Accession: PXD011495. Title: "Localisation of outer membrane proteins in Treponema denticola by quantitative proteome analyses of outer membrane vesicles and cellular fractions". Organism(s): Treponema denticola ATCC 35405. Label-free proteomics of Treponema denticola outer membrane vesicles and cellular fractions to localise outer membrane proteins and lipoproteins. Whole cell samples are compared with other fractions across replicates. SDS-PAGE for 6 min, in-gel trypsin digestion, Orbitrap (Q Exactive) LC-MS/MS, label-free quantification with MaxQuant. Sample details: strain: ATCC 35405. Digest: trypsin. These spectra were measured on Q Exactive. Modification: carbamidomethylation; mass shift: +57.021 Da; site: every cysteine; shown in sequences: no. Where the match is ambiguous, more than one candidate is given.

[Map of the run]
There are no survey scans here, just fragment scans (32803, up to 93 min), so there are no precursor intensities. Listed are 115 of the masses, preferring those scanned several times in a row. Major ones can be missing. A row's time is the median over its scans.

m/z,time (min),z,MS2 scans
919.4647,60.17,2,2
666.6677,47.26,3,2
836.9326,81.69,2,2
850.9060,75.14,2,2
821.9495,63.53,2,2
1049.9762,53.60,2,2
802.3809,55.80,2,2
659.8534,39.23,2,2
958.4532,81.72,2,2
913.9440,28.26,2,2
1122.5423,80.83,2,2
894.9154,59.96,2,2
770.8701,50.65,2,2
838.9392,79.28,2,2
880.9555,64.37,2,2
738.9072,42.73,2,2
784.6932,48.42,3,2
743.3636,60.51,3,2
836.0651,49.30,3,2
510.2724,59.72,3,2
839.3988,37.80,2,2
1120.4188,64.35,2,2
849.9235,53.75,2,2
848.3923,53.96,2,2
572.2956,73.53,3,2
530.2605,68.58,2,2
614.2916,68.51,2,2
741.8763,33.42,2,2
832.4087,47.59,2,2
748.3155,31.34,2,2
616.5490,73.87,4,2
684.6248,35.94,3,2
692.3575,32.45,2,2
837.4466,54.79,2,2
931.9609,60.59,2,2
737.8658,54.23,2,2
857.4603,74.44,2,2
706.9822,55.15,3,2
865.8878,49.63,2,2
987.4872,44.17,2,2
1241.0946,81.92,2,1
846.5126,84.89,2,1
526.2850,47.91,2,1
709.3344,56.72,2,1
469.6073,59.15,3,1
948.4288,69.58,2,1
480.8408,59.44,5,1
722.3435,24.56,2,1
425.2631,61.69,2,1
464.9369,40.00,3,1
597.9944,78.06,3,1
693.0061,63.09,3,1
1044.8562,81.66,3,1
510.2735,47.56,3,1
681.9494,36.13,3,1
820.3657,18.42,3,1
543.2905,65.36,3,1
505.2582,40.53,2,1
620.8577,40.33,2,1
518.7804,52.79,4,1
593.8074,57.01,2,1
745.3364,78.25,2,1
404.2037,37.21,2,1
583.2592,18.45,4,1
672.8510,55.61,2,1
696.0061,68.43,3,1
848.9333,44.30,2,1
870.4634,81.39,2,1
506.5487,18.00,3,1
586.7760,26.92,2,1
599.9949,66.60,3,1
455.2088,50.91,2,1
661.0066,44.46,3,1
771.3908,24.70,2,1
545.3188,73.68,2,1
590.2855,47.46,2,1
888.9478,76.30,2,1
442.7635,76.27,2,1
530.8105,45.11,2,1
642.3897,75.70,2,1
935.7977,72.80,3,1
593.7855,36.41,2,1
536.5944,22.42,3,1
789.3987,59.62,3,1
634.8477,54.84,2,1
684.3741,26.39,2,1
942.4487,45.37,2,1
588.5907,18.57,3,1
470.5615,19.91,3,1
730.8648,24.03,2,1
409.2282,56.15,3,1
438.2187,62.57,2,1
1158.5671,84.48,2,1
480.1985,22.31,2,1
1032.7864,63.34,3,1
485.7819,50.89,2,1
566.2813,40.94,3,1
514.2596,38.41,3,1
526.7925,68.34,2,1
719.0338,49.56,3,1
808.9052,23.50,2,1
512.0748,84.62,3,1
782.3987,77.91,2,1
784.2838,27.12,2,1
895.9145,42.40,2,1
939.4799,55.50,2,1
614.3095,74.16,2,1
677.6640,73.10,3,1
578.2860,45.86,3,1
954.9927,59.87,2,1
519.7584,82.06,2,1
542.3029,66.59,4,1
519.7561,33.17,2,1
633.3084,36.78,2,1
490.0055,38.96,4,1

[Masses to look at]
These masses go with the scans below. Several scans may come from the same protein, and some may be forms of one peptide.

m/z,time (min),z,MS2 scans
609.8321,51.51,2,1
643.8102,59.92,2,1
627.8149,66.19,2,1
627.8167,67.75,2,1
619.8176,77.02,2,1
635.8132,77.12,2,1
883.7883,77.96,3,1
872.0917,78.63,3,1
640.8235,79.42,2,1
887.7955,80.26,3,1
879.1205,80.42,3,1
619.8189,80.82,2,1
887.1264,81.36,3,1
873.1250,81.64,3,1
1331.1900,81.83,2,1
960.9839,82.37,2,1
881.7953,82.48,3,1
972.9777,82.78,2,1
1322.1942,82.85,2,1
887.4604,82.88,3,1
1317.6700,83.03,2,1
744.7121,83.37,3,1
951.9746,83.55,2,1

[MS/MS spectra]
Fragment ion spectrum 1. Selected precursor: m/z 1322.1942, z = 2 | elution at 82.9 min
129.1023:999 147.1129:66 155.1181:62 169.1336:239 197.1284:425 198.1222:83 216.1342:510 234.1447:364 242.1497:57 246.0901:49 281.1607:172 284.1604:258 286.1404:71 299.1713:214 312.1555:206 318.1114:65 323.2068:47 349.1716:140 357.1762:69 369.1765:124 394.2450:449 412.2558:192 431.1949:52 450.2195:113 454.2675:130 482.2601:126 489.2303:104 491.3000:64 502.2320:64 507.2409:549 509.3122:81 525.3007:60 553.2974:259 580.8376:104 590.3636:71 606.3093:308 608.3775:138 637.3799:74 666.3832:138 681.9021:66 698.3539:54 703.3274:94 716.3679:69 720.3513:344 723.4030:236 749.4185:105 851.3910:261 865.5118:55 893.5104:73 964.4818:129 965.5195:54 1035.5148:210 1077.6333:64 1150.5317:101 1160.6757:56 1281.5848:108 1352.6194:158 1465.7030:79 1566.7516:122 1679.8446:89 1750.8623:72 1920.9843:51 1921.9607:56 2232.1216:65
Identified fragments:
mz,ion
147.1129,y1 +K
234.1447,y2 +S
349.1716,y3 +D
450.2195,y4 +T
507.2409,y5 +G
606.3093,y6 +V
720.3513,y7 +N
851.3910,y8 +M
964.4818,y9 +L
1035.5148,y10 +A
1150.5317,y11 +D
1281.5848,y12 +M
1352.6194,y13 +A
1465.7030,y14 +L
1566.7516,y15 +T
1679.8446,y16 +L
1750.8623,y17 +A
1920.9843,y19 +GL
2232.1216,y22 +PVD
197.1284,b2 +[+26.0157]-LG
284.1604,b3 +S
412.2558,b4 +K
509.3122,b5 +P
608.3775,b6 +V
723.4030,b7 +D
893.5104,b9 +GL
1077.6333,b11 +AL
681.9021,b14++ +TLA
129.1023,y1-H2O
216.1342,y2-H2O
489.2303,y5-H2O
703.3274,y7-NH3
394.2450,b4-H2O
491.3000,b5-H2O
590.3636,b6-H2O
1160.6757,b12-H2O
637.3799,b13-H2O++
169.1336,a2
865.5118,a9
242.1497,GLA internal
246.0901,MN internal
286.1404,DGL internal
312.1555,PVD internal
318.1114,AMD internal
357.1762,DGLA internal
369.1765,PVDG internal
431.1949,LAMD internal
482.2601,PVDGL internal
553.2974,PVDGLA internal
Assignment: [+26.0157]-LGSKPVDGLALTLAMDALMNVGTDSK [high, 90%]
Protein: Major outer sheath protein (TDE_0405, F7IWF6)

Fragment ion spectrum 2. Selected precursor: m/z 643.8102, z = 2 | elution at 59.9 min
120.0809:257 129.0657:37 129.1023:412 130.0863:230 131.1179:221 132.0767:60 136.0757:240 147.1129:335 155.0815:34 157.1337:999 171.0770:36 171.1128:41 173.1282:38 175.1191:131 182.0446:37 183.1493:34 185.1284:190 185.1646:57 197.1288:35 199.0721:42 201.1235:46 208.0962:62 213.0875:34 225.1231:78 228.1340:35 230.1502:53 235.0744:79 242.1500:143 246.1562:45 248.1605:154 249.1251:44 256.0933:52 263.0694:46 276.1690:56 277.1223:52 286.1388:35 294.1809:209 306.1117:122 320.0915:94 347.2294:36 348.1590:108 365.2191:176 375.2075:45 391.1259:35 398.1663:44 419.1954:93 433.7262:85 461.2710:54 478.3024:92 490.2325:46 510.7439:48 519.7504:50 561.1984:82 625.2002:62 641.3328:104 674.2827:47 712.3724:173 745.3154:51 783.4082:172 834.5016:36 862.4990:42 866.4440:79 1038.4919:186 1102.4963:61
Identified fragments:
mz,ion
147.1129,y1 +K
294.1809,y2 +F
365.2191,y3 +A
478.3024,y4 +I
641.3328,y5 +M[+31.9898]
712.3724,y6 +A
783.4082,y7 +A
1102.4963,y10 +GDM[+15.9949]
185.1284,b2 +AI
242.1500,b3 +G
129.1023,y1-H2O
130.0863,y1-NH3
276.1690,y2-H2O
461.2710,y4-NH3
866.4440,y8-CH4SO
1038.4919,y10-CH4SO
745.3154,b8-CH4SO
157.1337,a2
171.1128,IG internal
235.0744,AM[+31.9898] internal
249.1251,M[+31.9898]I-CO internal
263.0694,DM[+15.9949] internal
277.1223,M[+31.9898]I internal
286.1388,IGD internal
306.1117,AAM[+31.9898] internal
320.0915,GDM[+15.9949] internal
348.1590,AM[+31.9898]I internal
391.1259,GDM[+15.9949]A internal
419.1954,AAM[+31.9898]I internal
120.0809,Imm-F
Assignment: AIGDM[+15.9949]AAM[+31.9898]IAFK [high, 90%]
Protein: Major outer sheath protein (TDE_0405, F7IWF6)

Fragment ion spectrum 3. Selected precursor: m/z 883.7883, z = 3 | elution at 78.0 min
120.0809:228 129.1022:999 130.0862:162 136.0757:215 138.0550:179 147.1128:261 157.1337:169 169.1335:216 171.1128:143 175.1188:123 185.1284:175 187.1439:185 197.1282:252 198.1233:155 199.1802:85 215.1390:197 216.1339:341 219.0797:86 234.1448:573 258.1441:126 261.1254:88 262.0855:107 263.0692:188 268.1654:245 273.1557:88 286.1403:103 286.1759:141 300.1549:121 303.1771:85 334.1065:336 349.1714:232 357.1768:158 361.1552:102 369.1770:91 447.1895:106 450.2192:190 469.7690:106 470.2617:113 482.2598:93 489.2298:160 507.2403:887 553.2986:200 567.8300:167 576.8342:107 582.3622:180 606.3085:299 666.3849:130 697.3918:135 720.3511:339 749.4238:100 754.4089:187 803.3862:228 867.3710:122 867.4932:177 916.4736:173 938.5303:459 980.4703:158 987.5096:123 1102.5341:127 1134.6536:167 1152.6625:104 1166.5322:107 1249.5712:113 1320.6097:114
Compared with scan 1, this peptide measures about 5.97 Da heavier. Recurring here: that scan's y1, y2, y3, y4, y5, y6 and y7.
Identified fragments:
mz,ion
147.1128,y1 +K
234.1448,y2 +S
349.1714,y3 +D
450.2192,y4 +T
507.2403,y5 +G
606.3085,y6 +V
720.3511,y7 +N
980.4703,y9 +LM[+15.9949]
1166.5322,y11 +DA
171.1128,b2 +LG
258.1441,b3 +S
582.3622,b6 +KPV
697.3918,b7 +D
754.4089,b8 +G
867.4932,b9 +L
938.5303,b10 +A
469.7690,b10++
1152.6625,b12 +LT
576.8342,b12++
129.1022,y1-H2O
130.0862,y1-NH3
216.1339,y2-H2O
489.2298,y5-H2O
803.3862,y8-CH4SO
916.4736,y9-CH4SO
987.5096,y10-CH4SO
1102.5341,y11-CH4SO
1249.5712,y12-CH4SO
1320.6097,y13-CH4SO
1134.6536,b12-H2O
567.8300,b12-H2O++
157.1337,LA-CO internal
169.1335,PV-CO internal
185.1284,LA internal
187.1439,LT-CO internal
197.1282,PV internal
215.1390,LT internal
219.0797,AM[+15.9949] internal
261.1254,LM[+15.9949] internal
262.0855,M[+15.9949]N internal
263.0692,M[+15.9949]D internal
268.1654,ALT-H2O internal
273.1557,GSK internal
286.1403,DGL internal
286.1759,ALT internal
300.1549,DAL internal
334.1065,AM[+15.9949]D internal
357.1768,DGLA internal
361.1552,M[+15.9949]NV internal
369.1770,PVDG internal
447.1895,LAM[+15.9949]D internal
482.2598,PVDGL internal
553.2986,PVDGLA internal
Assignment: LGSKPVDGLALTLAM[+15.9949]DALM[+15.9949]NVGTDSK [very high, 99%]
Protein: Major outer sheath protein (TDE_0405, F7IWF6)

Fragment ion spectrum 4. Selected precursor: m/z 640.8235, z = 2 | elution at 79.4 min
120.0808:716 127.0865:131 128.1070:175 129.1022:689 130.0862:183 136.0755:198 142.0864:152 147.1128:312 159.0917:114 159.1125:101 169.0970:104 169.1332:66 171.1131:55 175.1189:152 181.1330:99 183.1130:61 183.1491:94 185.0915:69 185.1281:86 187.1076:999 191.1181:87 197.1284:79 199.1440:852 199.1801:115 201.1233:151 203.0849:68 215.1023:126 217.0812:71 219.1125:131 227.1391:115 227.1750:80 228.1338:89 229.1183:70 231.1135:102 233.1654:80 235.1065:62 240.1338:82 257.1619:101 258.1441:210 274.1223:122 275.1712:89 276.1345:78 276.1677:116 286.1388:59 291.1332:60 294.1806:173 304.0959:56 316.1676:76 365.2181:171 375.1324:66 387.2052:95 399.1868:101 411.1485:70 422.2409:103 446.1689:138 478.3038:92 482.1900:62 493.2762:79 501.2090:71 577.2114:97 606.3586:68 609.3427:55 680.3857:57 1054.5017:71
Against scan 2, the neutral mass is about 5.97 Da lighter. The peaks in common include that scan's y1, y2, y3 and y4.
Identified fragments:
mz,ion
147.1128,y1 +K
294.1806,y2 +F
365.2181,y3 +A
478.3038,y4 +I
609.3427,y5 +M
680.3857,y6 +A
1054.5017,y10
227.1391,b2 +[+42.0106]-AI
399.1868,b4 +GD
129.1022,y1-H2O
130.0862,y1-NH3
199.1440,a2
274.1223,MAA internal
286.1388,IGD internal
304.0959,GDM internal
316.1676,AMI internal
375.1324,GDMA internal
387.2052,AAMI internal
120.0808,Imm-F
Assignment: [+42.0106]-AIGDMAAMIAFK [high, 90%]
Protein: Major outer sheath protein (TDE_0405, F7IWF6)

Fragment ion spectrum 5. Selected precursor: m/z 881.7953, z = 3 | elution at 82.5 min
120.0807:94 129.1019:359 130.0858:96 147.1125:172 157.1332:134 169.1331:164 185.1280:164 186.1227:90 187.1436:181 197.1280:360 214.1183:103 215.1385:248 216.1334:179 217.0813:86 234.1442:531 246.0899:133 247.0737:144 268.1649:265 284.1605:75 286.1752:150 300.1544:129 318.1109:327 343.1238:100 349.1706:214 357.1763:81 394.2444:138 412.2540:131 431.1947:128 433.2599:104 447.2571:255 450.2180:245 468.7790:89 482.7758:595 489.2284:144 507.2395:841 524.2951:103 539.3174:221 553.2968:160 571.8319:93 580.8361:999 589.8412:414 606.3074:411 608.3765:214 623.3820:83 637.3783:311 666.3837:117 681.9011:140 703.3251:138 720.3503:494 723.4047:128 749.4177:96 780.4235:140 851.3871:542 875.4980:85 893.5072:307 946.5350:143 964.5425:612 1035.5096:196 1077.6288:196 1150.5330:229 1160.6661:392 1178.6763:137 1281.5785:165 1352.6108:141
Same neutral mass as scan 1, in a different charge state and at about the same time. The peaks in common include that scan's y5, y6, y7, y8, y10, y11, y12 and y13.
Identified fragments:
mz,ion
147.1125,y1 +K
234.1442,y2 +S
349.1706,y3 +D
450.2180,y4 +T
507.2395,y5 +G
606.3074,y6 +V
720.3503,y7 +N
851.3871,y8 +M
1035.5096,y10 +AL
1150.5330,y11 +D
1281.5785,y12 +M
1352.6108,y13 +A
197.1280,b2 +[+26.0157]-LG
284.1605,b3 +S
412.2540,b4 +K
608.3765,b6 +PV
723.4047,b7 +D
780.4235,b8 +G
893.5072,b9 +L
447.2571,b9++
964.5425,b10 +A
482.7758,b10++
1077.6288,b11 +L
539.3174,b11++
1178.6763,b12 +T
589.8412,b12++
681.9011,b14++ +LA
129.1019,y1-H2O
130.0858,y1-NH3
216.1334,y2-H2O
489.2284,y5-H2O
703.3251,y7-NH3
394.2444,b4-H2O
875.4980,b9-H2O
946.5350,b10-H2O
1160.6661,b12-H2O
580.8361,b12-H2O++
637.3783,b13-H2O++
169.1331,a2
157.1332,LA-CO internal
185.1280,LA internal
186.1227,NV-CO internal
187.1436,LT-CO internal
214.1183,NV internal
215.1385,LT internal
217.0813,TD internal
246.0899,MN internal
247.0737,MD internal
268.1649,ALT-H2O internal
286.1752,ALT internal
300.1544,DAL internal
318.1109,AMD internal
357.1763,DGLA internal
431.1947,LAMD internal
553.2968,PVDGLA internal
Assignment: [+26.0157]-LGSKPVDGLALTLAMDALMNVGTDSK [high, 90%]
Protein: Major outer sheath protein (TDE_0405, F7IWF6)

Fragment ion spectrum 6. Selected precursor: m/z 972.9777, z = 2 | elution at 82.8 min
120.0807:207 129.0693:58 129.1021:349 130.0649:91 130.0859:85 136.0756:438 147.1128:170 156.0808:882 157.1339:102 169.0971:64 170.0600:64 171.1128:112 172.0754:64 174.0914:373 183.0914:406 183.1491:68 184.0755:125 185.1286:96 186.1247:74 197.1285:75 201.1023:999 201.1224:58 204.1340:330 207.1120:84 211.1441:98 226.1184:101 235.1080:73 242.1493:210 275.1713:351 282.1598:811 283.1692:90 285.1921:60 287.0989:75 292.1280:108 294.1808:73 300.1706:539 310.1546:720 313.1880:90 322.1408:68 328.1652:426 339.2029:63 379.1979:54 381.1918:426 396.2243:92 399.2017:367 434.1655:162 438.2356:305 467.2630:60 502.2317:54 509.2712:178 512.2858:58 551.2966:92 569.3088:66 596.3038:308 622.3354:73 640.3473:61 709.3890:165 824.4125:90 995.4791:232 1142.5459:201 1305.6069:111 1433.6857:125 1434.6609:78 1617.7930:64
Identified fragments:
mz,ion
147.1128,y1 +K
204.1340,y2 +G
275.1713,y3 +A
438.2356,y4 +Y
509.2712,y5 +A
596.3038,y6 +S
709.3890,y7 +L
824.4125,y8 +D
995.4791,y10 +GN
1142.5459,y11 +F
1305.6069,y12 +Y
1617.7930,y16
328.1652,b2 +[+42.0106]-WV
399.2017,b3 +A
512.2858,b4 +L
569.3088,b5 +G
640.3473,b6 +A
129.1021,y1-H2O
130.0859,y1-NH3
186.1247,y2-H2O
310.1546,b2-H2O
381.1918,b3-H2O
551.2966,b5-H2O
622.3354,b6-H2O
201.1023,a1
300.1706,a2
157.1339,AL-CO internal
171.1128,VA internal
185.1286,AL internal
201.1224,LS internal
207.1120,AY-CO internal
235.1080,AY internal
242.1493,ALG internal
287.0989,GND internal
292.1280,GAY internal
313.1880,ALGA internal
322.1408,SAY internal
434.1655,FGND internal
120.0807,Imm-F
136.0756,Imm-Y
Assignment: [+42.0106]-WVALGAYFGNDLSAYAGK [high, 85%]
Protein: Major outer sheath protein (TDE_0405, F7IWF6)

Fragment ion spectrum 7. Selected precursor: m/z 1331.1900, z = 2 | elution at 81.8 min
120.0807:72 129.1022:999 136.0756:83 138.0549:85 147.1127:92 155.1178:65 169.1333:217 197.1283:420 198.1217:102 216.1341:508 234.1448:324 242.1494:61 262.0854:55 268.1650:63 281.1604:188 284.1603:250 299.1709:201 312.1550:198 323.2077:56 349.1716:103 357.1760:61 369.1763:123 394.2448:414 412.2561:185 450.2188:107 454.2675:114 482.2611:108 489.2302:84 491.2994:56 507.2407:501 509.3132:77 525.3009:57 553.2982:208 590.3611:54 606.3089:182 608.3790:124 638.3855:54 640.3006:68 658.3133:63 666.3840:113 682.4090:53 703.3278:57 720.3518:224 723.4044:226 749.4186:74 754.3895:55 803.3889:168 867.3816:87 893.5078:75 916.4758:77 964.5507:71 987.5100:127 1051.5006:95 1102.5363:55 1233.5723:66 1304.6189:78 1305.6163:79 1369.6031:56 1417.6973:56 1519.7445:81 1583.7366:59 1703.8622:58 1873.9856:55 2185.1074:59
Identified fragments: no assignments
Assignment: no confident match

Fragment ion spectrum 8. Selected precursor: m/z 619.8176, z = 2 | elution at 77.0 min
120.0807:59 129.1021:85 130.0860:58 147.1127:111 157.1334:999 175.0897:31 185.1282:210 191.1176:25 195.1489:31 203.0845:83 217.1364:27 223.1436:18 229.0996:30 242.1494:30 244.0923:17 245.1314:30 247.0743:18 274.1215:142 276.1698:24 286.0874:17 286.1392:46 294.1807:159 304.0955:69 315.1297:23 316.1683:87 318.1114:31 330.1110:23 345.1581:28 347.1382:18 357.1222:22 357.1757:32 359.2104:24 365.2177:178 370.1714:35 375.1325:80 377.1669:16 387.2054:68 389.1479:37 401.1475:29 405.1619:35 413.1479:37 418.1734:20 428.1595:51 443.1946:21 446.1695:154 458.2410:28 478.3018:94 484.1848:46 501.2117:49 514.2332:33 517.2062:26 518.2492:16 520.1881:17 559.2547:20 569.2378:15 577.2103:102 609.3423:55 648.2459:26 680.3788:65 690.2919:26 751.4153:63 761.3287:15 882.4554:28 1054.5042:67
Compared with scan 4, the neutral mass is about 42.01 Da lighter. The peaks in common include that scan's y1, y2, y3, y4, y5, y6 and y10. Moved by the same mass: that scan's b2 to 185.1282, b4 to 357.1757.
Identified fragments:
mz,ion
147.1127,y1 +K
294.1807,y2 +F
365.2177,y3 +A
478.3018,y4 +I
609.3423,y5 +M
680.3788,y6 +A
751.4153,y7 +A
882.4554,y8 +M
1054.5042,y10 +GD
185.1282,b2 +AI
242.1494,b3 +G
357.1757,b4 +D
559.2547,b6 +MA
761.3287,b8 +AM
129.1021,y1-H2O
130.0860,y1-NH3
276.1698,y2-H2O
157.1334,a2
175.0897,MA-CO internal
203.0845,MA internal
217.1364,MI-CO internal
245.1314,MI internal
247.0743,DM internal
274.1215,MAA internal
286.1392,IGD internal
304.0955,GDM internal
316.1683,AMI internal
318.1114,DMA internal
375.1325,GDMA internal
387.2054,AAMI internal
389.1479,DMAA internal
405.1619,MAAM internal
120.0807,Imm-F
Assignment: AIGDMAAMIAFK [very high, 99%]
Protein: Major outer sheath protein (TDE_0405, F7IWF6)

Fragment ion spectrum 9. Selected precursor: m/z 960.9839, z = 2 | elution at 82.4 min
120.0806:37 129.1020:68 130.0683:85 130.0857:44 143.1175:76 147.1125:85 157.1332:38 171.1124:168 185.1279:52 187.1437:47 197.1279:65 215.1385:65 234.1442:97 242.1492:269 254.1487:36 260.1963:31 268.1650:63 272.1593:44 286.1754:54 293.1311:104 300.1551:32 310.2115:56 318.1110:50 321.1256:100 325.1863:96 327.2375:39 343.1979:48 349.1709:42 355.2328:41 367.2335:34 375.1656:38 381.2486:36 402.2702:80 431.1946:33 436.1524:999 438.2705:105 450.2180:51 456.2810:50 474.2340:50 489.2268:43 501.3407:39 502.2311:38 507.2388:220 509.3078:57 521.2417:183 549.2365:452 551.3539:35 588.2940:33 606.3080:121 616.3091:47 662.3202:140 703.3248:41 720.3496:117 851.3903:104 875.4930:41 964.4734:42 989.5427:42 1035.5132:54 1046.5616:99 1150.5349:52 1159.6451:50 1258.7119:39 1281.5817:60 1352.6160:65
Compared with scan 5, the neutral mass is about 722.41 Da lighter. The peaks in common include that scan's y5, y6, y7, y8, y10, y11, y12 and y13.
Identified fragments:
mz,ion
147.1125,y1 +K
234.1442,y2 +S
349.1709,y3 +D
450.2180,y4 +T
507.2388,y5 +G
606.3080,y6 +V
720.3496,y7 +N
851.3903,y8 +M
964.4734,y9 +L
1035.5132,y10 +A
1150.5349,y11 +D
1281.5817,y12 +M
1352.6160,y13 +A
171.1124,b2 +GL
242.1492,b3 +A
355.2328,b4 +L
456.2810,b5 +T
129.1020,y1-H2O
130.0857,y1-NH3
489.2268,y5-H2O
588.2940,y6-H2O
703.3248,y7-NH3
438.2705,b5-H2O
551.3539,b6-H2O
143.1175,a2
327.2375,a4
268.1650,ALT-H2O internal
286.1754,ALT internal
300.1551,DAL internal
318.1110,AMD internal
431.1946,LAMD internal
Assignment: GLALTLAMDALMNVGTDSK [high, 90%]
Protein: Major outer sheath protein (TDE_0405, F7IWF6)

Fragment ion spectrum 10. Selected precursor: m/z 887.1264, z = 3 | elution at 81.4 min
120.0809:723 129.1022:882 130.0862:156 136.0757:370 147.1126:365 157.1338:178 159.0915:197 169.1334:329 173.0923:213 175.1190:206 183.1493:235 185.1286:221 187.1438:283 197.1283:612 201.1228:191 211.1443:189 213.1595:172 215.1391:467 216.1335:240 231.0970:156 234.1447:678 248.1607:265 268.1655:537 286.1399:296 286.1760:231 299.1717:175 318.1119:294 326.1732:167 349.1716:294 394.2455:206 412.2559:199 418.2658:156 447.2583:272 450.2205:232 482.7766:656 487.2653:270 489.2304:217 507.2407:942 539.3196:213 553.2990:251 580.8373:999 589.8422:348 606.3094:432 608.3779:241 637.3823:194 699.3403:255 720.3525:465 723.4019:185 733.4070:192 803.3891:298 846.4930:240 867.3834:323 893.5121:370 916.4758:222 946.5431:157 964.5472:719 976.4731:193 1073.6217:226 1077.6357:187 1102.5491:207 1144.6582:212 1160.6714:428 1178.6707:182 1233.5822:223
Relative to scan 3, this peptide measures about 10.01 Da heavier. Recurring here: scan 3's y1, y2, y3, y4, y5, y6 and y7.
Identified fragments:
mz,ion
147.1126,y1 +K
234.1447,y2 +S
349.1716,y3 +D
450.2205,y4 +T
507.2407,y5 +G
606.3094,y6 +V
720.3525,y7 +N
867.3834,y8 +M[+15.9949]
197.1283,b2 +[+26.0157]-LG
412.2559,b4 +SK
608.3779,b6 +PV
723.4019,b7 +D
893.5121,b9 +GL
447.2583,b9++
964.5472,b10 +A
482.7766,b10++
1077.6357,b11 +L
539.3196,b11++
1178.6707,b12 +T
589.8422,b12++
129.1022,y1-H2O
130.0862,y1-NH3
216.1335,y2-H2O
489.2304,y5-H2O
803.3891,y8-CH4SO
916.4758,y9-CH4SO
1233.5822,y12-CH4SO
394.2455,b4-H2O
946.5431,b10-H2O
1160.6714,b12-H2O
580.8373,b12-H2O++
637.3823,b13-H2O++
169.1334,a2
157.1338,LA-CO internal
185.1286,LA internal
187.1438,LT-CO internal
215.1391,LT internal
268.1655,ALT-H2O internal
286.1399,DGL internal
286.1760,ALT internal
318.1119,AMD internal
553.2990,PVDGLA internal
Assignment: [+26.0157]-LGSKPVDGLALTLAMDALM[+15.9949]NVGTDSK [low, 60%]; [+26.0157]-LGSKPVDGLALTLAM[+15.9949]DALMNVGTDSK [very low, 25%]
Too few site-determining ions to place the modification firmly.
Protein: Major outer sheath protein (TDE_0405, F7IWF6)

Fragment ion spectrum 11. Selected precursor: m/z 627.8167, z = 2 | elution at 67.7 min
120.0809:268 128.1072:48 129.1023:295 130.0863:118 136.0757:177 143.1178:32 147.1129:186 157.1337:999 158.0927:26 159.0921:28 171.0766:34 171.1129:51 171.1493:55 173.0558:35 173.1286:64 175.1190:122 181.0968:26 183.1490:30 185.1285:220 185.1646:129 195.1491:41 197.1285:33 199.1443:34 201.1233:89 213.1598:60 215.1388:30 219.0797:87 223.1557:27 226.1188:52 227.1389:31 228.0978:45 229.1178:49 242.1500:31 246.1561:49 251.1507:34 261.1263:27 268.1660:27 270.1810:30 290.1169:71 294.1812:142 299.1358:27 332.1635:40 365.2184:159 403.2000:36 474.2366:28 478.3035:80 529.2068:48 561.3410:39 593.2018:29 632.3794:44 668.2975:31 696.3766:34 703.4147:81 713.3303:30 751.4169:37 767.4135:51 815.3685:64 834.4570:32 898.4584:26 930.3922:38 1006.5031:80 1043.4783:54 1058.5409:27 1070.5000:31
Compared with scan 8, this peptide measures about 16.00 Da heavier. Shared peaks include that scan's b2, b3, y1, y2, y3 and y4. Moved by the same mass: scan 8's y6 to 696.3766, y7 to 767.4135, y8 to 898.4584, y10 to 1070.5000.
Identified fragments:
mz,ion
147.1129,y1 +K
294.1812,y2 +F
365.2184,y3 +A
478.3035,y4 +I
696.3766,y6 +AM[+15.9949]
767.4135,y7 +A
898.4584,y8 +M
1070.5000,y10 +GD
185.1285,b2 +AI
242.1500,b3 +G
129.1023,y1-H2O
130.0863,y1-NH3
561.3410,y5-CH4SO
632.3794,y6-CH4SO
703.4147,y7-CH4SO
834.4570,y8-CH4SO
1006.5031,y10-CH4SO
713.3303,b8-CH4SO
157.1337,a2
143.1178,IG-CO internal
171.1129,IG internal
173.0558,GD internal
219.0797,AM[+15.9949] internal
261.1263,M[+15.9949]I internal
290.1169,AAM[+15.9949] internal
332.1635,AM[+15.9949]I internal
403.2000,AAM[+15.9949]I internal
120.0809,Imm-F
Assignment: AIGDMAAM[+15.9949]IAFK [high, 95%]; AIGDM[+15.9949]AAMIAFK [very low, 5%]
Too few site-determining ions to place the modification firmly.
Protein: Major outer sheath protein (TDE_0405, F7IWF6)

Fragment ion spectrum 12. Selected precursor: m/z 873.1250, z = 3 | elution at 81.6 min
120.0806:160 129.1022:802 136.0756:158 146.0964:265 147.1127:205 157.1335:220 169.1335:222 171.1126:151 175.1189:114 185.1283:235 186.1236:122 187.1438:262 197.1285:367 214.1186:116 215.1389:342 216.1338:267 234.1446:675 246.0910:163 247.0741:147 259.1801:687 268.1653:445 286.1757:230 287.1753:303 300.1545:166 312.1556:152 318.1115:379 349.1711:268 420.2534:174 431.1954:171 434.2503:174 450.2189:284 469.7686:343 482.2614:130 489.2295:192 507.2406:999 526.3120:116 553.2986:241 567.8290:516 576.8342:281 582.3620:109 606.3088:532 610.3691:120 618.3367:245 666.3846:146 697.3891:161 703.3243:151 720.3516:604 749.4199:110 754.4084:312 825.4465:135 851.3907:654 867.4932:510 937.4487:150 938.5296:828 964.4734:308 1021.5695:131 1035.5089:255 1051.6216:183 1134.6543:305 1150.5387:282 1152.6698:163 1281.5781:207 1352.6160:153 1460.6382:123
Relative to scan 5, the neutral mass is about 26.01 Da lighter. Shared peaks include scan 5's y5, y6, y7, y8, y10, y11, y12 and y13. Moved by the same mass: scan 5's b2 to 171.1126, b6 to 582.3620, b7 to 697.3891, b8 to 754.4084, b9 to 867.4932.
Identified fragments:
mz,ion
147.1127,y1 +K
234.1446,y2 +S
349.1711,y3 +D
450.2189,y4 +T
507.2406,y5 +G
606.3088,y6 +V
720.3516,y7 +N
851.3907,y8 +M
964.4734,y9 +L
1035.5089,y10 +A
1150.5387,y11 +D
1281.5781,y12 +M
1352.6160,y13 +A
171.1126,b2 +LG
582.3620,b6
697.3891,b7 +D
754.4084,b8 +G
867.4932,b9 +L
434.2503,b9++
938.5296,b10 +A
469.7686,b10++
1051.6216,b11 +L
526.3120,b11++
1152.6698,b12 +T
576.8342,b12++
129.1022,y1-H2O
216.1338,y2-H2O
489.2295,y5-H2O
703.3243,y7-NH3
1134.6543,b12-H2O
567.8290,b12-H2O++
157.1335,LA-CO internal
169.1335,PV-CO internal
185.1283,LA internal
186.1236,NV-CO internal
187.1438,LT-CO internal
197.1285,PV internal
214.1186,NV internal
215.1389,LT internal
246.0910,MN internal
247.0741,MD internal
268.1653,ALT-H2O internal
286.1757,ALT internal
300.1545,DAL internal
312.1556,PVD internal
318.1115,AMD internal
431.1954,LAMD internal
482.2614,PVDGL internal
553.2986,PVDGLA internal
Assignment: LGSKPVDGLALTLAMDALMNVGTDSK [very high, 99%]
Protein: Major outer sheath protein (TDE_0405, F7IWF6)

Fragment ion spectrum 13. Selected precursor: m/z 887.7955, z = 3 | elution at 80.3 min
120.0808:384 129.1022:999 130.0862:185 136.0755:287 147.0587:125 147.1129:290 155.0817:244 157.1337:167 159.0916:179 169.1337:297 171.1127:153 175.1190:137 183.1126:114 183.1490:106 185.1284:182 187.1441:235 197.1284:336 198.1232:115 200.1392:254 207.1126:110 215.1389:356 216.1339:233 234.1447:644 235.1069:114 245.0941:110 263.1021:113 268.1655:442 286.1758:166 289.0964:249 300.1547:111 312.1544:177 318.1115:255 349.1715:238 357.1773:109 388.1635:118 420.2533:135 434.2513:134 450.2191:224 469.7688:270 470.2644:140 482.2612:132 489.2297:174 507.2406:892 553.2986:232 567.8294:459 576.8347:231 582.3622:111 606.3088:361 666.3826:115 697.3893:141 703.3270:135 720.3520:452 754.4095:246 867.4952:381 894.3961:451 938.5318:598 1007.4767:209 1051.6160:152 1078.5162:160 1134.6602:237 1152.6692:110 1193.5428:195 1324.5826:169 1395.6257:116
Identified fragments: no assignments
Assignment: no confident match

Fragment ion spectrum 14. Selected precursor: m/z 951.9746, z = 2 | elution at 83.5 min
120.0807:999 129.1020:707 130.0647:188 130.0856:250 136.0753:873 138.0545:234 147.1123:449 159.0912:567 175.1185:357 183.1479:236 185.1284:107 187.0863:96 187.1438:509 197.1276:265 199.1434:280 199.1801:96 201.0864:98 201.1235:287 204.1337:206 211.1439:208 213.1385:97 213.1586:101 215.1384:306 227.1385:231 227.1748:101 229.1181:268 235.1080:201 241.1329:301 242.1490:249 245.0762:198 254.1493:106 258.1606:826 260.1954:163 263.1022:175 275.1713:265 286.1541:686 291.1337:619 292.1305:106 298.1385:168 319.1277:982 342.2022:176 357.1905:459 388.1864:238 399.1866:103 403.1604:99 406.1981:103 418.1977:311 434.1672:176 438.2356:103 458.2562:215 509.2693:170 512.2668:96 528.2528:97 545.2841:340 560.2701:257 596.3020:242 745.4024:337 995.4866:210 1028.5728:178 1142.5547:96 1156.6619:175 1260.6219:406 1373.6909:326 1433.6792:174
Compared with scan 6, the neutral mass is about 42.01 Da lighter. Recurring here: scan 6's y1, y2, y3, y4, y5, y6, y10 and y11. Shifted by that mass: that scan's b2 to 286.1541, b3 to 357.1905.
Identified fragments:
mz,ion
147.1123,y1 +K
204.1337,y2 +G
275.1713,y3 +A
438.2356,y4 +Y
509.2693,y5 +A
596.3020,y6 +S
995.4866,y10
1142.5547,y11 +F
1433.6792,y14 +GAY
286.1541,b2 +WV
357.1905,b3 +A
129.1020,y1-H2O
130.0856,y1-NH3
258.1606,a2
242.1490,ALG internal
292.1305,GAY internal
434.1672,FGND internal
120.0807,Imm-F
136.0753,Imm-Y
159.0912,Imm-W
Assignment: WVALGAYFGNDLSAYAGK [very high, 99%]
Protein: Major outer sheath protein (TDE_0405, F7IWF6)

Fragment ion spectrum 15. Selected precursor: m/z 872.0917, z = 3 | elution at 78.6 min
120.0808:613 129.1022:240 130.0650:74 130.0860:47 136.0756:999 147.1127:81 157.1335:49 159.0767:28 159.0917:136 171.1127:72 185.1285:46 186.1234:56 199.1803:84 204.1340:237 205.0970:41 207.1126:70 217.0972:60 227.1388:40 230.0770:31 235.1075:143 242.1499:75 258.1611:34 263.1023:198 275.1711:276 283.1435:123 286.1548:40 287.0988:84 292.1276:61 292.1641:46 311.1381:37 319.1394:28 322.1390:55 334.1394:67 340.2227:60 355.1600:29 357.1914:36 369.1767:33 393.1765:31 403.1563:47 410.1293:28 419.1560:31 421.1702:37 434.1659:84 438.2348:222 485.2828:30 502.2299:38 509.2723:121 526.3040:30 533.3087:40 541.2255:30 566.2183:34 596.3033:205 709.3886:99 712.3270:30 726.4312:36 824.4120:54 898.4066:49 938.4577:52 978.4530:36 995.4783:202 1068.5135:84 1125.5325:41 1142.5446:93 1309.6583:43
Relative to scan 14, this peptide measures about 711.32 Da heavier. Recurring here: that scan's y1, y2, y3, y4, y5, y6, y10 and y11. Moved by the same mass: scan 14's b3 to 1068.5135 (b9 here).
Identified fragments:
mz,ion
147.1127,y1 +K
204.1340,y2 +G
275.1711,y3 +A
438.2348,y4 +Y
509.2723,y5 +A
596.3033,y6 +S
709.3886,y7 +L
824.4120,y8 +D
938.4577,y9 +N
995.4783,y10 +G
1142.5446,y11 +F
263.1023,b2 +FD
334.1394,b3 +A
421.1702,b4 +S
712.3270,b6 +YK
898.4066,b7 +W
1068.5135,b9 +VA
1309.6583,b12 +LGA
129.1022,y1-H2O
130.0860,y1-NH3
186.1234,y2-H2O
978.4530,y10-NH3
403.1563,b4-H2O
566.2183,b5-H2O
235.1075,a2
393.1765,a4
157.1335,AL-CO internal
159.0767,AS internal
171.1127,VA internal
185.1285,AL internal
205.0970,FG internal
230.0770,ND internal
242.1499,ALG internal
258.1611,WV-CO internal
283.1435,YF-CO internal
286.1548,WV internal
287.0988,GND internal
292.1276,GAY internal
292.1641,YK internal
311.1381,YF internal
319.1394,FGN internal
322.1390,ASY internal
357.1914,WVA internal
434.1659,FGND internal
485.2828,KWVA internal
120.0808,Imm-F
136.0756,Imm-Y
159.0917,Imm-W
Assignment: FDASYKWVALGAYFGNDLSAYAGK [very high, 99%]
Protein: Major outer sheath protein (TDE_0405, F7IWF6)

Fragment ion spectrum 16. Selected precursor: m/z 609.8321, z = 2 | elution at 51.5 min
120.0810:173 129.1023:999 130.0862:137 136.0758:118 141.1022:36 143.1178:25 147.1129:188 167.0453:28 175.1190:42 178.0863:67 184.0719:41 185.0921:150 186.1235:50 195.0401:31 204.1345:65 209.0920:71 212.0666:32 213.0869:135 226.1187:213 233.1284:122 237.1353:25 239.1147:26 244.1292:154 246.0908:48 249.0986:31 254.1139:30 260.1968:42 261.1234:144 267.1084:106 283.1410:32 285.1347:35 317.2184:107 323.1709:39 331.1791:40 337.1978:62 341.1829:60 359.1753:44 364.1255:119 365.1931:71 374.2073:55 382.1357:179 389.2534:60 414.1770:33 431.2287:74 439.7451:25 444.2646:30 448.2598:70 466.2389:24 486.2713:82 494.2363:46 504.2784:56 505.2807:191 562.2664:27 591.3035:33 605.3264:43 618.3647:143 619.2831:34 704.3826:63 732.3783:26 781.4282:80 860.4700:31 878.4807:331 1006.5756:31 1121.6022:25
Identified fragments:
mz,ion
147.1129,y1 +K
260.1968,y2 +L
317.2184,y3 +G
448.2598,y4 +M
505.2807,y5 +G
618.3647,y6 +L
781.4282,y7 +Y
878.4807,y8 +P
439.7451,y8++
1006.5756,y9 +K
1121.6022,y10 +D
213.0869,b2 +PD
341.1829,b3 +K
129.1023,y1-H2O
130.0862,y1-NH3
431.2287,y4-NH3
323.1709,b3-H2O
185.0921,a2
246.0908,GMG internal
359.1753,LGMG internal
374.2073,PYL internal
562.2664,PYLGM internal
136.0758,Imm-Y
Assignment: PDKPYLGMGLK [very high, 99%]
Protein: Major outer sheath protein (TDE_0405, F7IWF6)

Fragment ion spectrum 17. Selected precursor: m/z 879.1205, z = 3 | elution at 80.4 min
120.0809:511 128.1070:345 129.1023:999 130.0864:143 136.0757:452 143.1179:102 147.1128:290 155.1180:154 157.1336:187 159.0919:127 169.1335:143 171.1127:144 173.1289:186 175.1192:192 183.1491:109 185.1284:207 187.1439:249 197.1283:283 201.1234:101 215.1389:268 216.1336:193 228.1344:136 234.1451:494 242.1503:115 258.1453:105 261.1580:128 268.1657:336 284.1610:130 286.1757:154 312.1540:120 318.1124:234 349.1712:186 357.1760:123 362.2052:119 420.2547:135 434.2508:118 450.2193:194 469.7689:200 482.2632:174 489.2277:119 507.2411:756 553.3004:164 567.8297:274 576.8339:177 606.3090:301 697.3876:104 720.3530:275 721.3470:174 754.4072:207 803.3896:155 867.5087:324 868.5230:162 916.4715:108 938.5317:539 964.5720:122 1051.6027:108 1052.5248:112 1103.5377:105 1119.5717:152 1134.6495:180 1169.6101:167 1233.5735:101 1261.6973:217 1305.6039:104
Identified fragments:
mz,ion
147.1128,y1 +K
234.1451,y2 +S
349.1712,y3 +D
450.2193,y4 +T
507.2411,y5 +G
606.3090,y6 +V
720.3530,y7 +N
171.1127,b2 +LG
258.1453,b3 +S
242.1503,b5++ +KP
697.3876,b7 +VD
754.4072,b8 +G
434.2508,b9++ +L
938.5317,b10 +A
469.7689,b10++
576.8339,b12++ +LT
129.1023,y1-H2O
130.0864,y1-NH3
216.1336,y2-H2O
489.2277,y5-H2O
1233.5735,y12-CH4SO
1134.6495,b12-H2O
567.8297,b12-H2O++
143.1179,a2
157.1336,LA-CO internal
169.1335,PV-CO internal
185.1284,LA internal
187.1439,LT-CO internal
197.1283,PV internal
215.1389,LT internal
268.1657,ALT-H2O internal
286.1757,ALT internal
312.1540,PVD internal
357.1760,DGLA internal
482.2632,PVDGL internal
553.3004,PVDGLA internal
Assignment: LGSKPVDGLALTLAM[+15.9949]DALMNVGTDSK isolated at M+2 [moderate, 70%]; LGSKPVDGLALTLAMDALM[+15.9949]NVGTDSK isolated at M+2 [very low, 15%]; LGSKPVDGLALTLAMDALM[+15.9949]N[+0.9840]VGTDSK isolated at M+1 [very low, 10%]
Protein: Major outer sheath protein (TDE_0405, F7IWF6)

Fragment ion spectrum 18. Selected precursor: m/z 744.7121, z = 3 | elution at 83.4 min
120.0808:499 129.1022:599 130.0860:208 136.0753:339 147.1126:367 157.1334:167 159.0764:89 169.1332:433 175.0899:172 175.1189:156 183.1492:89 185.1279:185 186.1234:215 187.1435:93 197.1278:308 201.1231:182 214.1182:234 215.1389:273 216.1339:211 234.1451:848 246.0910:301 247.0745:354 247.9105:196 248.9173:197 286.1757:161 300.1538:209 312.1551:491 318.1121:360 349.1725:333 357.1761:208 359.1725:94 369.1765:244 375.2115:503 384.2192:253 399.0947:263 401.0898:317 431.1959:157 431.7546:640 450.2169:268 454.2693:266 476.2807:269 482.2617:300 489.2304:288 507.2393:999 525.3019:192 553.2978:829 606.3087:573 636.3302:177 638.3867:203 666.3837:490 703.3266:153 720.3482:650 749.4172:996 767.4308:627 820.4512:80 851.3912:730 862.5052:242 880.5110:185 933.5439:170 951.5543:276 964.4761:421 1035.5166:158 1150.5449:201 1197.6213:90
Compared with scan 9, the neutral mass is about 311.16 Da heavier. The peaks in common include that scan's y4, y5, y6, y7, y8, y9, y10 and y11. Shifted by that mass: that scan's b2 to 482.2617 (b5 here), b3 to 553.2978 (b6 here), b4 to 666.3837 (b7 here), b5 to 767.4308 (b8 here).
Identified fragments:
mz,ion
147.1126,y1 +K
234.1451,y2 +S
349.1725,y3 +D
175.0899,y3++
450.2169,y4 +T
507.2393,y5 +G
606.3087,y6 +V
720.3482,y7 +N
851.3912,y8 +M
964.4761,y9 +L
1035.5166,y10 +A
1150.5449,y11 +D
197.1278,b2 +PV
312.1551,b3 +D
369.1765,b4 +G
482.2617,b5 +L
553.2978,b6 +A
666.3837,b7 +L
767.4308,b8 +T
880.5110,b9 +L
951.5543,b10 +A
1197.6213,b12 +MD
129.1022,y1-H2O
130.0860,y1-NH3
216.1339,y2-H2O
489.2304,y5-H2O
703.3266,y7-NH3
749.4172,b8-H2O
862.5052,b9-H2O
933.5439,b10-H2O
169.1332,a2
454.2693,a5
525.3019,a6
638.3867,a7
157.1334,LA-CO internal
159.0764,GT internal
185.1279,LA internal
186.1234,NV-CO internal
187.1435,LT-CO internal
214.1182,NV internal
215.1389,LT internal
246.0910,MN internal
247.0745,MD internal
286.1757,ALT internal
300.1538,DAL internal
318.1121,AMD internal
357.1761,DGLA internal
359.1725,LMN internal
431.1959,LAMD internal
Assignment: PVDGLALTLAMDALMNVGTDSK [very high, 99%]
Protein: Major outer sheath protein (TDE_0405, F7IWF6)

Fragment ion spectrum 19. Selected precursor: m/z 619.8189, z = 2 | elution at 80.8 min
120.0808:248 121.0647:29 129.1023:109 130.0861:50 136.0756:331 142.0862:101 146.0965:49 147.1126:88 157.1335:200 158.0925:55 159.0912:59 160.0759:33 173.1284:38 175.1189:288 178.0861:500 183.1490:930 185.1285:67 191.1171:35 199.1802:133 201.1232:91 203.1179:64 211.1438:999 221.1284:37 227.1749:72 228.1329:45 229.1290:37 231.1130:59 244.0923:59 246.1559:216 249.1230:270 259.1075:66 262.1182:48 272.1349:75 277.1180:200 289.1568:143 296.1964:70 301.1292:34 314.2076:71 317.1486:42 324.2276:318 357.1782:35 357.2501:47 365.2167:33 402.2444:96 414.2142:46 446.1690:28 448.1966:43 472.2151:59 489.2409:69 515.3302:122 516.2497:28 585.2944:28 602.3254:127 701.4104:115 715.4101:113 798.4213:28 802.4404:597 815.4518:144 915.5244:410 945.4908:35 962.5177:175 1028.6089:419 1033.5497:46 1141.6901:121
Same precursor as scan 8, but 4 min later. The peaks in common include scan 8's b2, b4, y1 and y3.
Identified fragments:
mz,ion
147.1126,y1 +K
365.2167,y3 +AF
185.1285,b2 +AI
357.1782,b4 +GD
129.1023,y1-H2O
130.0861,y1-NH3
157.1335,a2
120.0808,Imm-F
Assignment: AIGDMAAMIAFK [high, 90%]
Protein: Major outer sheath protein (TDE_0405, F7IWF6)

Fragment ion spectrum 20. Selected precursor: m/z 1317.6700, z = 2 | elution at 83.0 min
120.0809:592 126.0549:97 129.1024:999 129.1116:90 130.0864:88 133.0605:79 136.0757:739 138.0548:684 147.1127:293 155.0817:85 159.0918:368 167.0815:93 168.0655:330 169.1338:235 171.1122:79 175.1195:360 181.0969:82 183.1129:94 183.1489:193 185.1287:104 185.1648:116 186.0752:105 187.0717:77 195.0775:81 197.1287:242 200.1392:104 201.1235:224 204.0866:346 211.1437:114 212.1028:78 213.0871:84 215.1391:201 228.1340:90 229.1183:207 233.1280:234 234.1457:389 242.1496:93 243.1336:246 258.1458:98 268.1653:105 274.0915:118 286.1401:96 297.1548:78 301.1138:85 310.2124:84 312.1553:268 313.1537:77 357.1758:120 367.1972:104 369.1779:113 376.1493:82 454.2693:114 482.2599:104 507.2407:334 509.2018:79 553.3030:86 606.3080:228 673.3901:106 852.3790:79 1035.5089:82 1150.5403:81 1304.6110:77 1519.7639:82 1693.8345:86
Relative to scan 3, this peptide measures about 15.02 Da lighter. Recurring here: scan 3's b2, b3, y1, y2, y5 and y6.
Identified fragments:
mz,ion
147.1127,y1 +K
234.1457,y2 +S
507.2407,y5 +GTD
606.3080,y6 +V
852.3790,y8 +MN[+0.9840]
171.1122,b2 +LG
258.1458,b3 +S
129.1024,y1-H2O
130.0864,y1-NH3
Assignment: LGSKPVDGLALTLAM[+15.9949]DALMN[+0.9840]VGTDSK [low, 55%]; LGSKPVDGLALTLAM[+15.9949]DALMNVGTDSK isolated at M+1 [very low, 10%]
The extra dalton could be deamidation or an isotope peak.
Protein: Major outer sheath protein (TDE_0405, F7IWF6), if the peptide is right

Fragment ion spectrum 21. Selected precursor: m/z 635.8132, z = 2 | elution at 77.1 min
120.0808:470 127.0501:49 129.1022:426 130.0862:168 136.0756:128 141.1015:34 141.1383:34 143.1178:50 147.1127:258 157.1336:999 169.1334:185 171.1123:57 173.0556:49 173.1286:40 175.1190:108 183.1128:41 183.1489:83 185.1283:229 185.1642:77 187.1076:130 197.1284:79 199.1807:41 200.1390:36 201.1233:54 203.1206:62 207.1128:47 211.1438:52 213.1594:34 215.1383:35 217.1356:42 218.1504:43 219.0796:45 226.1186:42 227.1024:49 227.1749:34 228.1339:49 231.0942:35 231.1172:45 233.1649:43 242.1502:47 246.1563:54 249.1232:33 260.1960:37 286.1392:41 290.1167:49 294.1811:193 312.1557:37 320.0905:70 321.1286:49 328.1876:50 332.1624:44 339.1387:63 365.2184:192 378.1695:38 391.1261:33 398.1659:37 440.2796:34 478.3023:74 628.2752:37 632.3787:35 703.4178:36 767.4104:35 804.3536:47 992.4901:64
Compared with scan 11, this peptide measures about 15.99 Da heavier. Shared peaks include that scan's b2, b3, y1, y2, y3, y4 and y7.
Identified fragments:
mz,ion
147.1127,y1 +K
294.1811,y2 +F
365.2184,y3 +A
478.3023,y4 +I
767.4104,y7 +AAM[+15.9949]
185.1283,b2 +AI
242.1502,b3 +G
129.1022,y1-H2O
130.0862,y1-NH3
632.3787,y6-CH4SO
703.4178,y7-CH4SO
628.2752,b7-H2O
157.1336,a2
143.1178,IG-CO internal
171.1123,IG internal
173.0556,GD internal
219.0796,M[+15.9949]A internal
286.1392,IGD internal
290.1167,M[+15.9949]AA internal
320.0905,GDM[+15.9949] internal
332.1624,AM[+15.9949]I internal
391.1261,GDM[+15.9949]A internal
120.0808,Imm-F
Assignment: AIGDM[+15.9949]AAM[+15.9949]IAFK [very high, 99%]
Protein: Major outer sheath protein (TDE_0405, F7IWF6)

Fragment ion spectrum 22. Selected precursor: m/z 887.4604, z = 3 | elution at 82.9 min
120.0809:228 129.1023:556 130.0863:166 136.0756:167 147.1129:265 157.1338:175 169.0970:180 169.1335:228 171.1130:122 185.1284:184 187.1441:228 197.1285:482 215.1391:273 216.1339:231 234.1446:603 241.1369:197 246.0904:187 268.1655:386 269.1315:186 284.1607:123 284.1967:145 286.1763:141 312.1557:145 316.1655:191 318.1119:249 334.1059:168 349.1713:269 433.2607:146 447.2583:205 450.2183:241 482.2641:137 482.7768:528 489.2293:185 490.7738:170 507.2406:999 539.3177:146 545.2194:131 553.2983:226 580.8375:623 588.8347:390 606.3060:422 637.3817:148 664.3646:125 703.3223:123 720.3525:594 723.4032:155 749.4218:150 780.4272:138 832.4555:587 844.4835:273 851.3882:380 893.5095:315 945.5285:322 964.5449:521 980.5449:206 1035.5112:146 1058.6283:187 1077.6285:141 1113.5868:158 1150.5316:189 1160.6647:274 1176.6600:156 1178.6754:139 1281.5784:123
Identified fragments:
mz,ion
147.1129,y1 +K
234.1446,y2 +S
349.1713,y3 +D
450.2183,y4 +T
507.2406,y5 +G
606.3060,y6 +V
720.3525,y7 +N
851.3882,y8 +M
1035.5112,y10 +AL
1150.5316,y11 +D
1281.5784,y12 +M
171.1130,b2 +LG
129.1023,y1-H2O
130.0863,y1-NH3
216.1339,y2-H2O
489.2293,y5-H2O
703.3223,y7-NH3
482.2641,b10-H2O++
268.1655,ALT-H2O internal
286.1763,ALT internal
312.1557,PVD internal
318.1119,AMD internal
553.2983,PVDGLA internal
Assignment: LGSK[+43.0058]PVDGLALTLAMDALMNVGTDSK [very low, 15%]; [+43.0058]-LGSKPVDGLALTLAMDALMNVGTDSK [very low, 15%]
Too few site-determining ions to place the modification firmly.
Protein: Major outer sheath protein (TDE_0405, F7IWF6), if the peptide is right

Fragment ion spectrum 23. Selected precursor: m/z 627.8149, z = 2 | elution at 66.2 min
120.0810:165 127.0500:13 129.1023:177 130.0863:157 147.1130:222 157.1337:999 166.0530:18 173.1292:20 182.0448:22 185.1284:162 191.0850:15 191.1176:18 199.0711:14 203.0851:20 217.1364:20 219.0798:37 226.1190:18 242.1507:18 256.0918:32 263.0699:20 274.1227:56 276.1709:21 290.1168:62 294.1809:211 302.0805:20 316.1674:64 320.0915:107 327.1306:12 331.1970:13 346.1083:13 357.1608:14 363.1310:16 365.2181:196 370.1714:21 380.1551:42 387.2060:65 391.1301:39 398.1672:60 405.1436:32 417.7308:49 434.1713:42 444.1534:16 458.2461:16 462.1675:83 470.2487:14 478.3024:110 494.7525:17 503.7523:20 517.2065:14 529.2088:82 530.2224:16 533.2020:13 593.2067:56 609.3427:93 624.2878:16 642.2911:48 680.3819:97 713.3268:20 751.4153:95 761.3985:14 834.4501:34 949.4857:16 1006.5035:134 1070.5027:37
Same precursor as scan 11, but 2 min earlier. A modification may sit on another residue here, which would move the fragments between the two sites. The peaks in common include that scan's b2, b3, y1, y2, y3, y4 and y10.
Identified fragments:
mz,ion
147.1130,y1 +K
294.1809,y2 +F
365.2181,y3 +A
478.3024,y4 +I
609.3427,y5 +M
680.3819,y6 +A
751.4153,y7 +A
1070.5027,y10 +GDM[+15.9949]
185.1284,b2 +AI
242.1507,b3 +G
129.1023,y1-H2O
130.0863,y1-NH3
276.1709,y2-H2O
834.4501,y8-CH4SO
949.4857,y9-CH4SO
1006.5035,y10-CH4SO
713.3268,b8-CH4SO
157.1337,a2
191.0850,M[+15.9949]A-CO internal
203.0851,AM internal
219.0798,M[+15.9949]A internal
263.0699,DM[+15.9949] internal
274.1227,AAM internal
290.1168,M[+15.9949]AA internal
316.1674,AMI internal
320.0915,GDM[+15.9949] internal
387.2060,AAMI internal
391.1301,GDM[+15.9949]A internal
405.1436,DM[+15.9949]AA internal
120.0810,Imm-F
Assignment: AIGDM[+15.9949]AAMIAFK [very high, 99%]
Protein: Major outer sheath protein (TDE_0405, F7IWF6)

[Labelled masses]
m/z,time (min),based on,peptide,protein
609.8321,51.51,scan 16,PDKPYLGMGLK,Major outer sheath protein (F7IWF6)
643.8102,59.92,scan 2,AIGDM[+15.9949]AAM[+31.9898]IAFK,Major outer sheath protein (F7IWF6)
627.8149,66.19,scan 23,AIGDM[+15.9949]AAMIAFK,Major outer sheath protein (F7IWF6)
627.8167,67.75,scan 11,AIGDMAAM[+15.9949]IAFK (site uncertain),Major outer sheath protein (F7IWF6)
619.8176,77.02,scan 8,AIGDMAAMIAFK,Major outer sheath protein (F7IWF6)
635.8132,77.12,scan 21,AIGDM[+15.9949]AAM[+15.9949]IAFK,Major outer sheath protein (F7IWF6)
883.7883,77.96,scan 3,LGSKPVDGLALTLAM[+15.9949]DALM[+15.9949]NVGTDSK,Major outer sheath protein (F7IWF6)
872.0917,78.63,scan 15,FDASYKWVALGAYFGNDLSAYAGK,Major outer sheath protein (F7IWF6)
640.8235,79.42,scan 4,[+42.0106]-AIGDMAAMIAFK,Major outer sheath protein (F7IWF6)
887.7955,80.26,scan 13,unassigned,-
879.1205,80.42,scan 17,LGSKPVDGLALTLAM[+15.9949]DALMNVGTDSK isolated at M+2 (modification uncertain),Major outer sheath protein (F7IWF6)
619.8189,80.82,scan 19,AIGDMAAMIAFK,Major outer sheath protein (F7IWF6)
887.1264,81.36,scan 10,[+26.0157]-LGSKPVDGLALTLAMDALM[+15.9949]NVGTDSK (site uncertain),Major outer sheath protein (F7IWF6)
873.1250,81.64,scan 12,LGSKPVDGLALTLAMDALMNVGTDSK,Major outer sheath protein (F7IWF6)
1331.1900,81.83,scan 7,unassigned,-
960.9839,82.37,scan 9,GLALTLAMDALMNVGTDSK,Major outer sheath protein (F7IWF6)
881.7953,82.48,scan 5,[+26.0157]-LGSKPVDGLALTLAMDALMNVGTDSK,Major outer sheath protein (F7IWF6)
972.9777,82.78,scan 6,[+42.0106]-WVALGAYFGNDLSAYAGK,Major outer sheath protein (F7IWF6)
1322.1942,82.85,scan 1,[+26.0157]-LGSKPVDGLALTLAMDALMNVGTDSK,Major outer sheath protein (F7IWF6)
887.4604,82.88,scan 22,LGSK[+43.0058]PVDGLALTLAMDALMNVGTDSK (only a guess),"Major outer sheath protein (F7IWF6), if the peptide is right"
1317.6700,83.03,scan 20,LGSKPVDGLALTLAM[+15.9949]DALMN[+0.9840]VGTDSK (uncertain),"Major outer sheath protein (F7IWF6), if the peptide is right"
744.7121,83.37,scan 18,PVDGLALTLAMDALMNVGTDSK,Major outer sheath protein (F7IWF6)
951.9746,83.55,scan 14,WVALGAYFGNDLSAYAGK,Major outer sheath protein (F7IWF6)

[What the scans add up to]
- Scans 1, 2, 3, 4, 5, 6, 8, 9, 10, 11, 12, 14, 15, 16, 17, 18, 19, 21 and 23: 7 peptides of Major outer sheath protein (TDE_0405, F7IWF6). These scans cover residues 321-357, 364-387 and 393-404 of its 543 residues. Scans 20 and 22 may belong here too.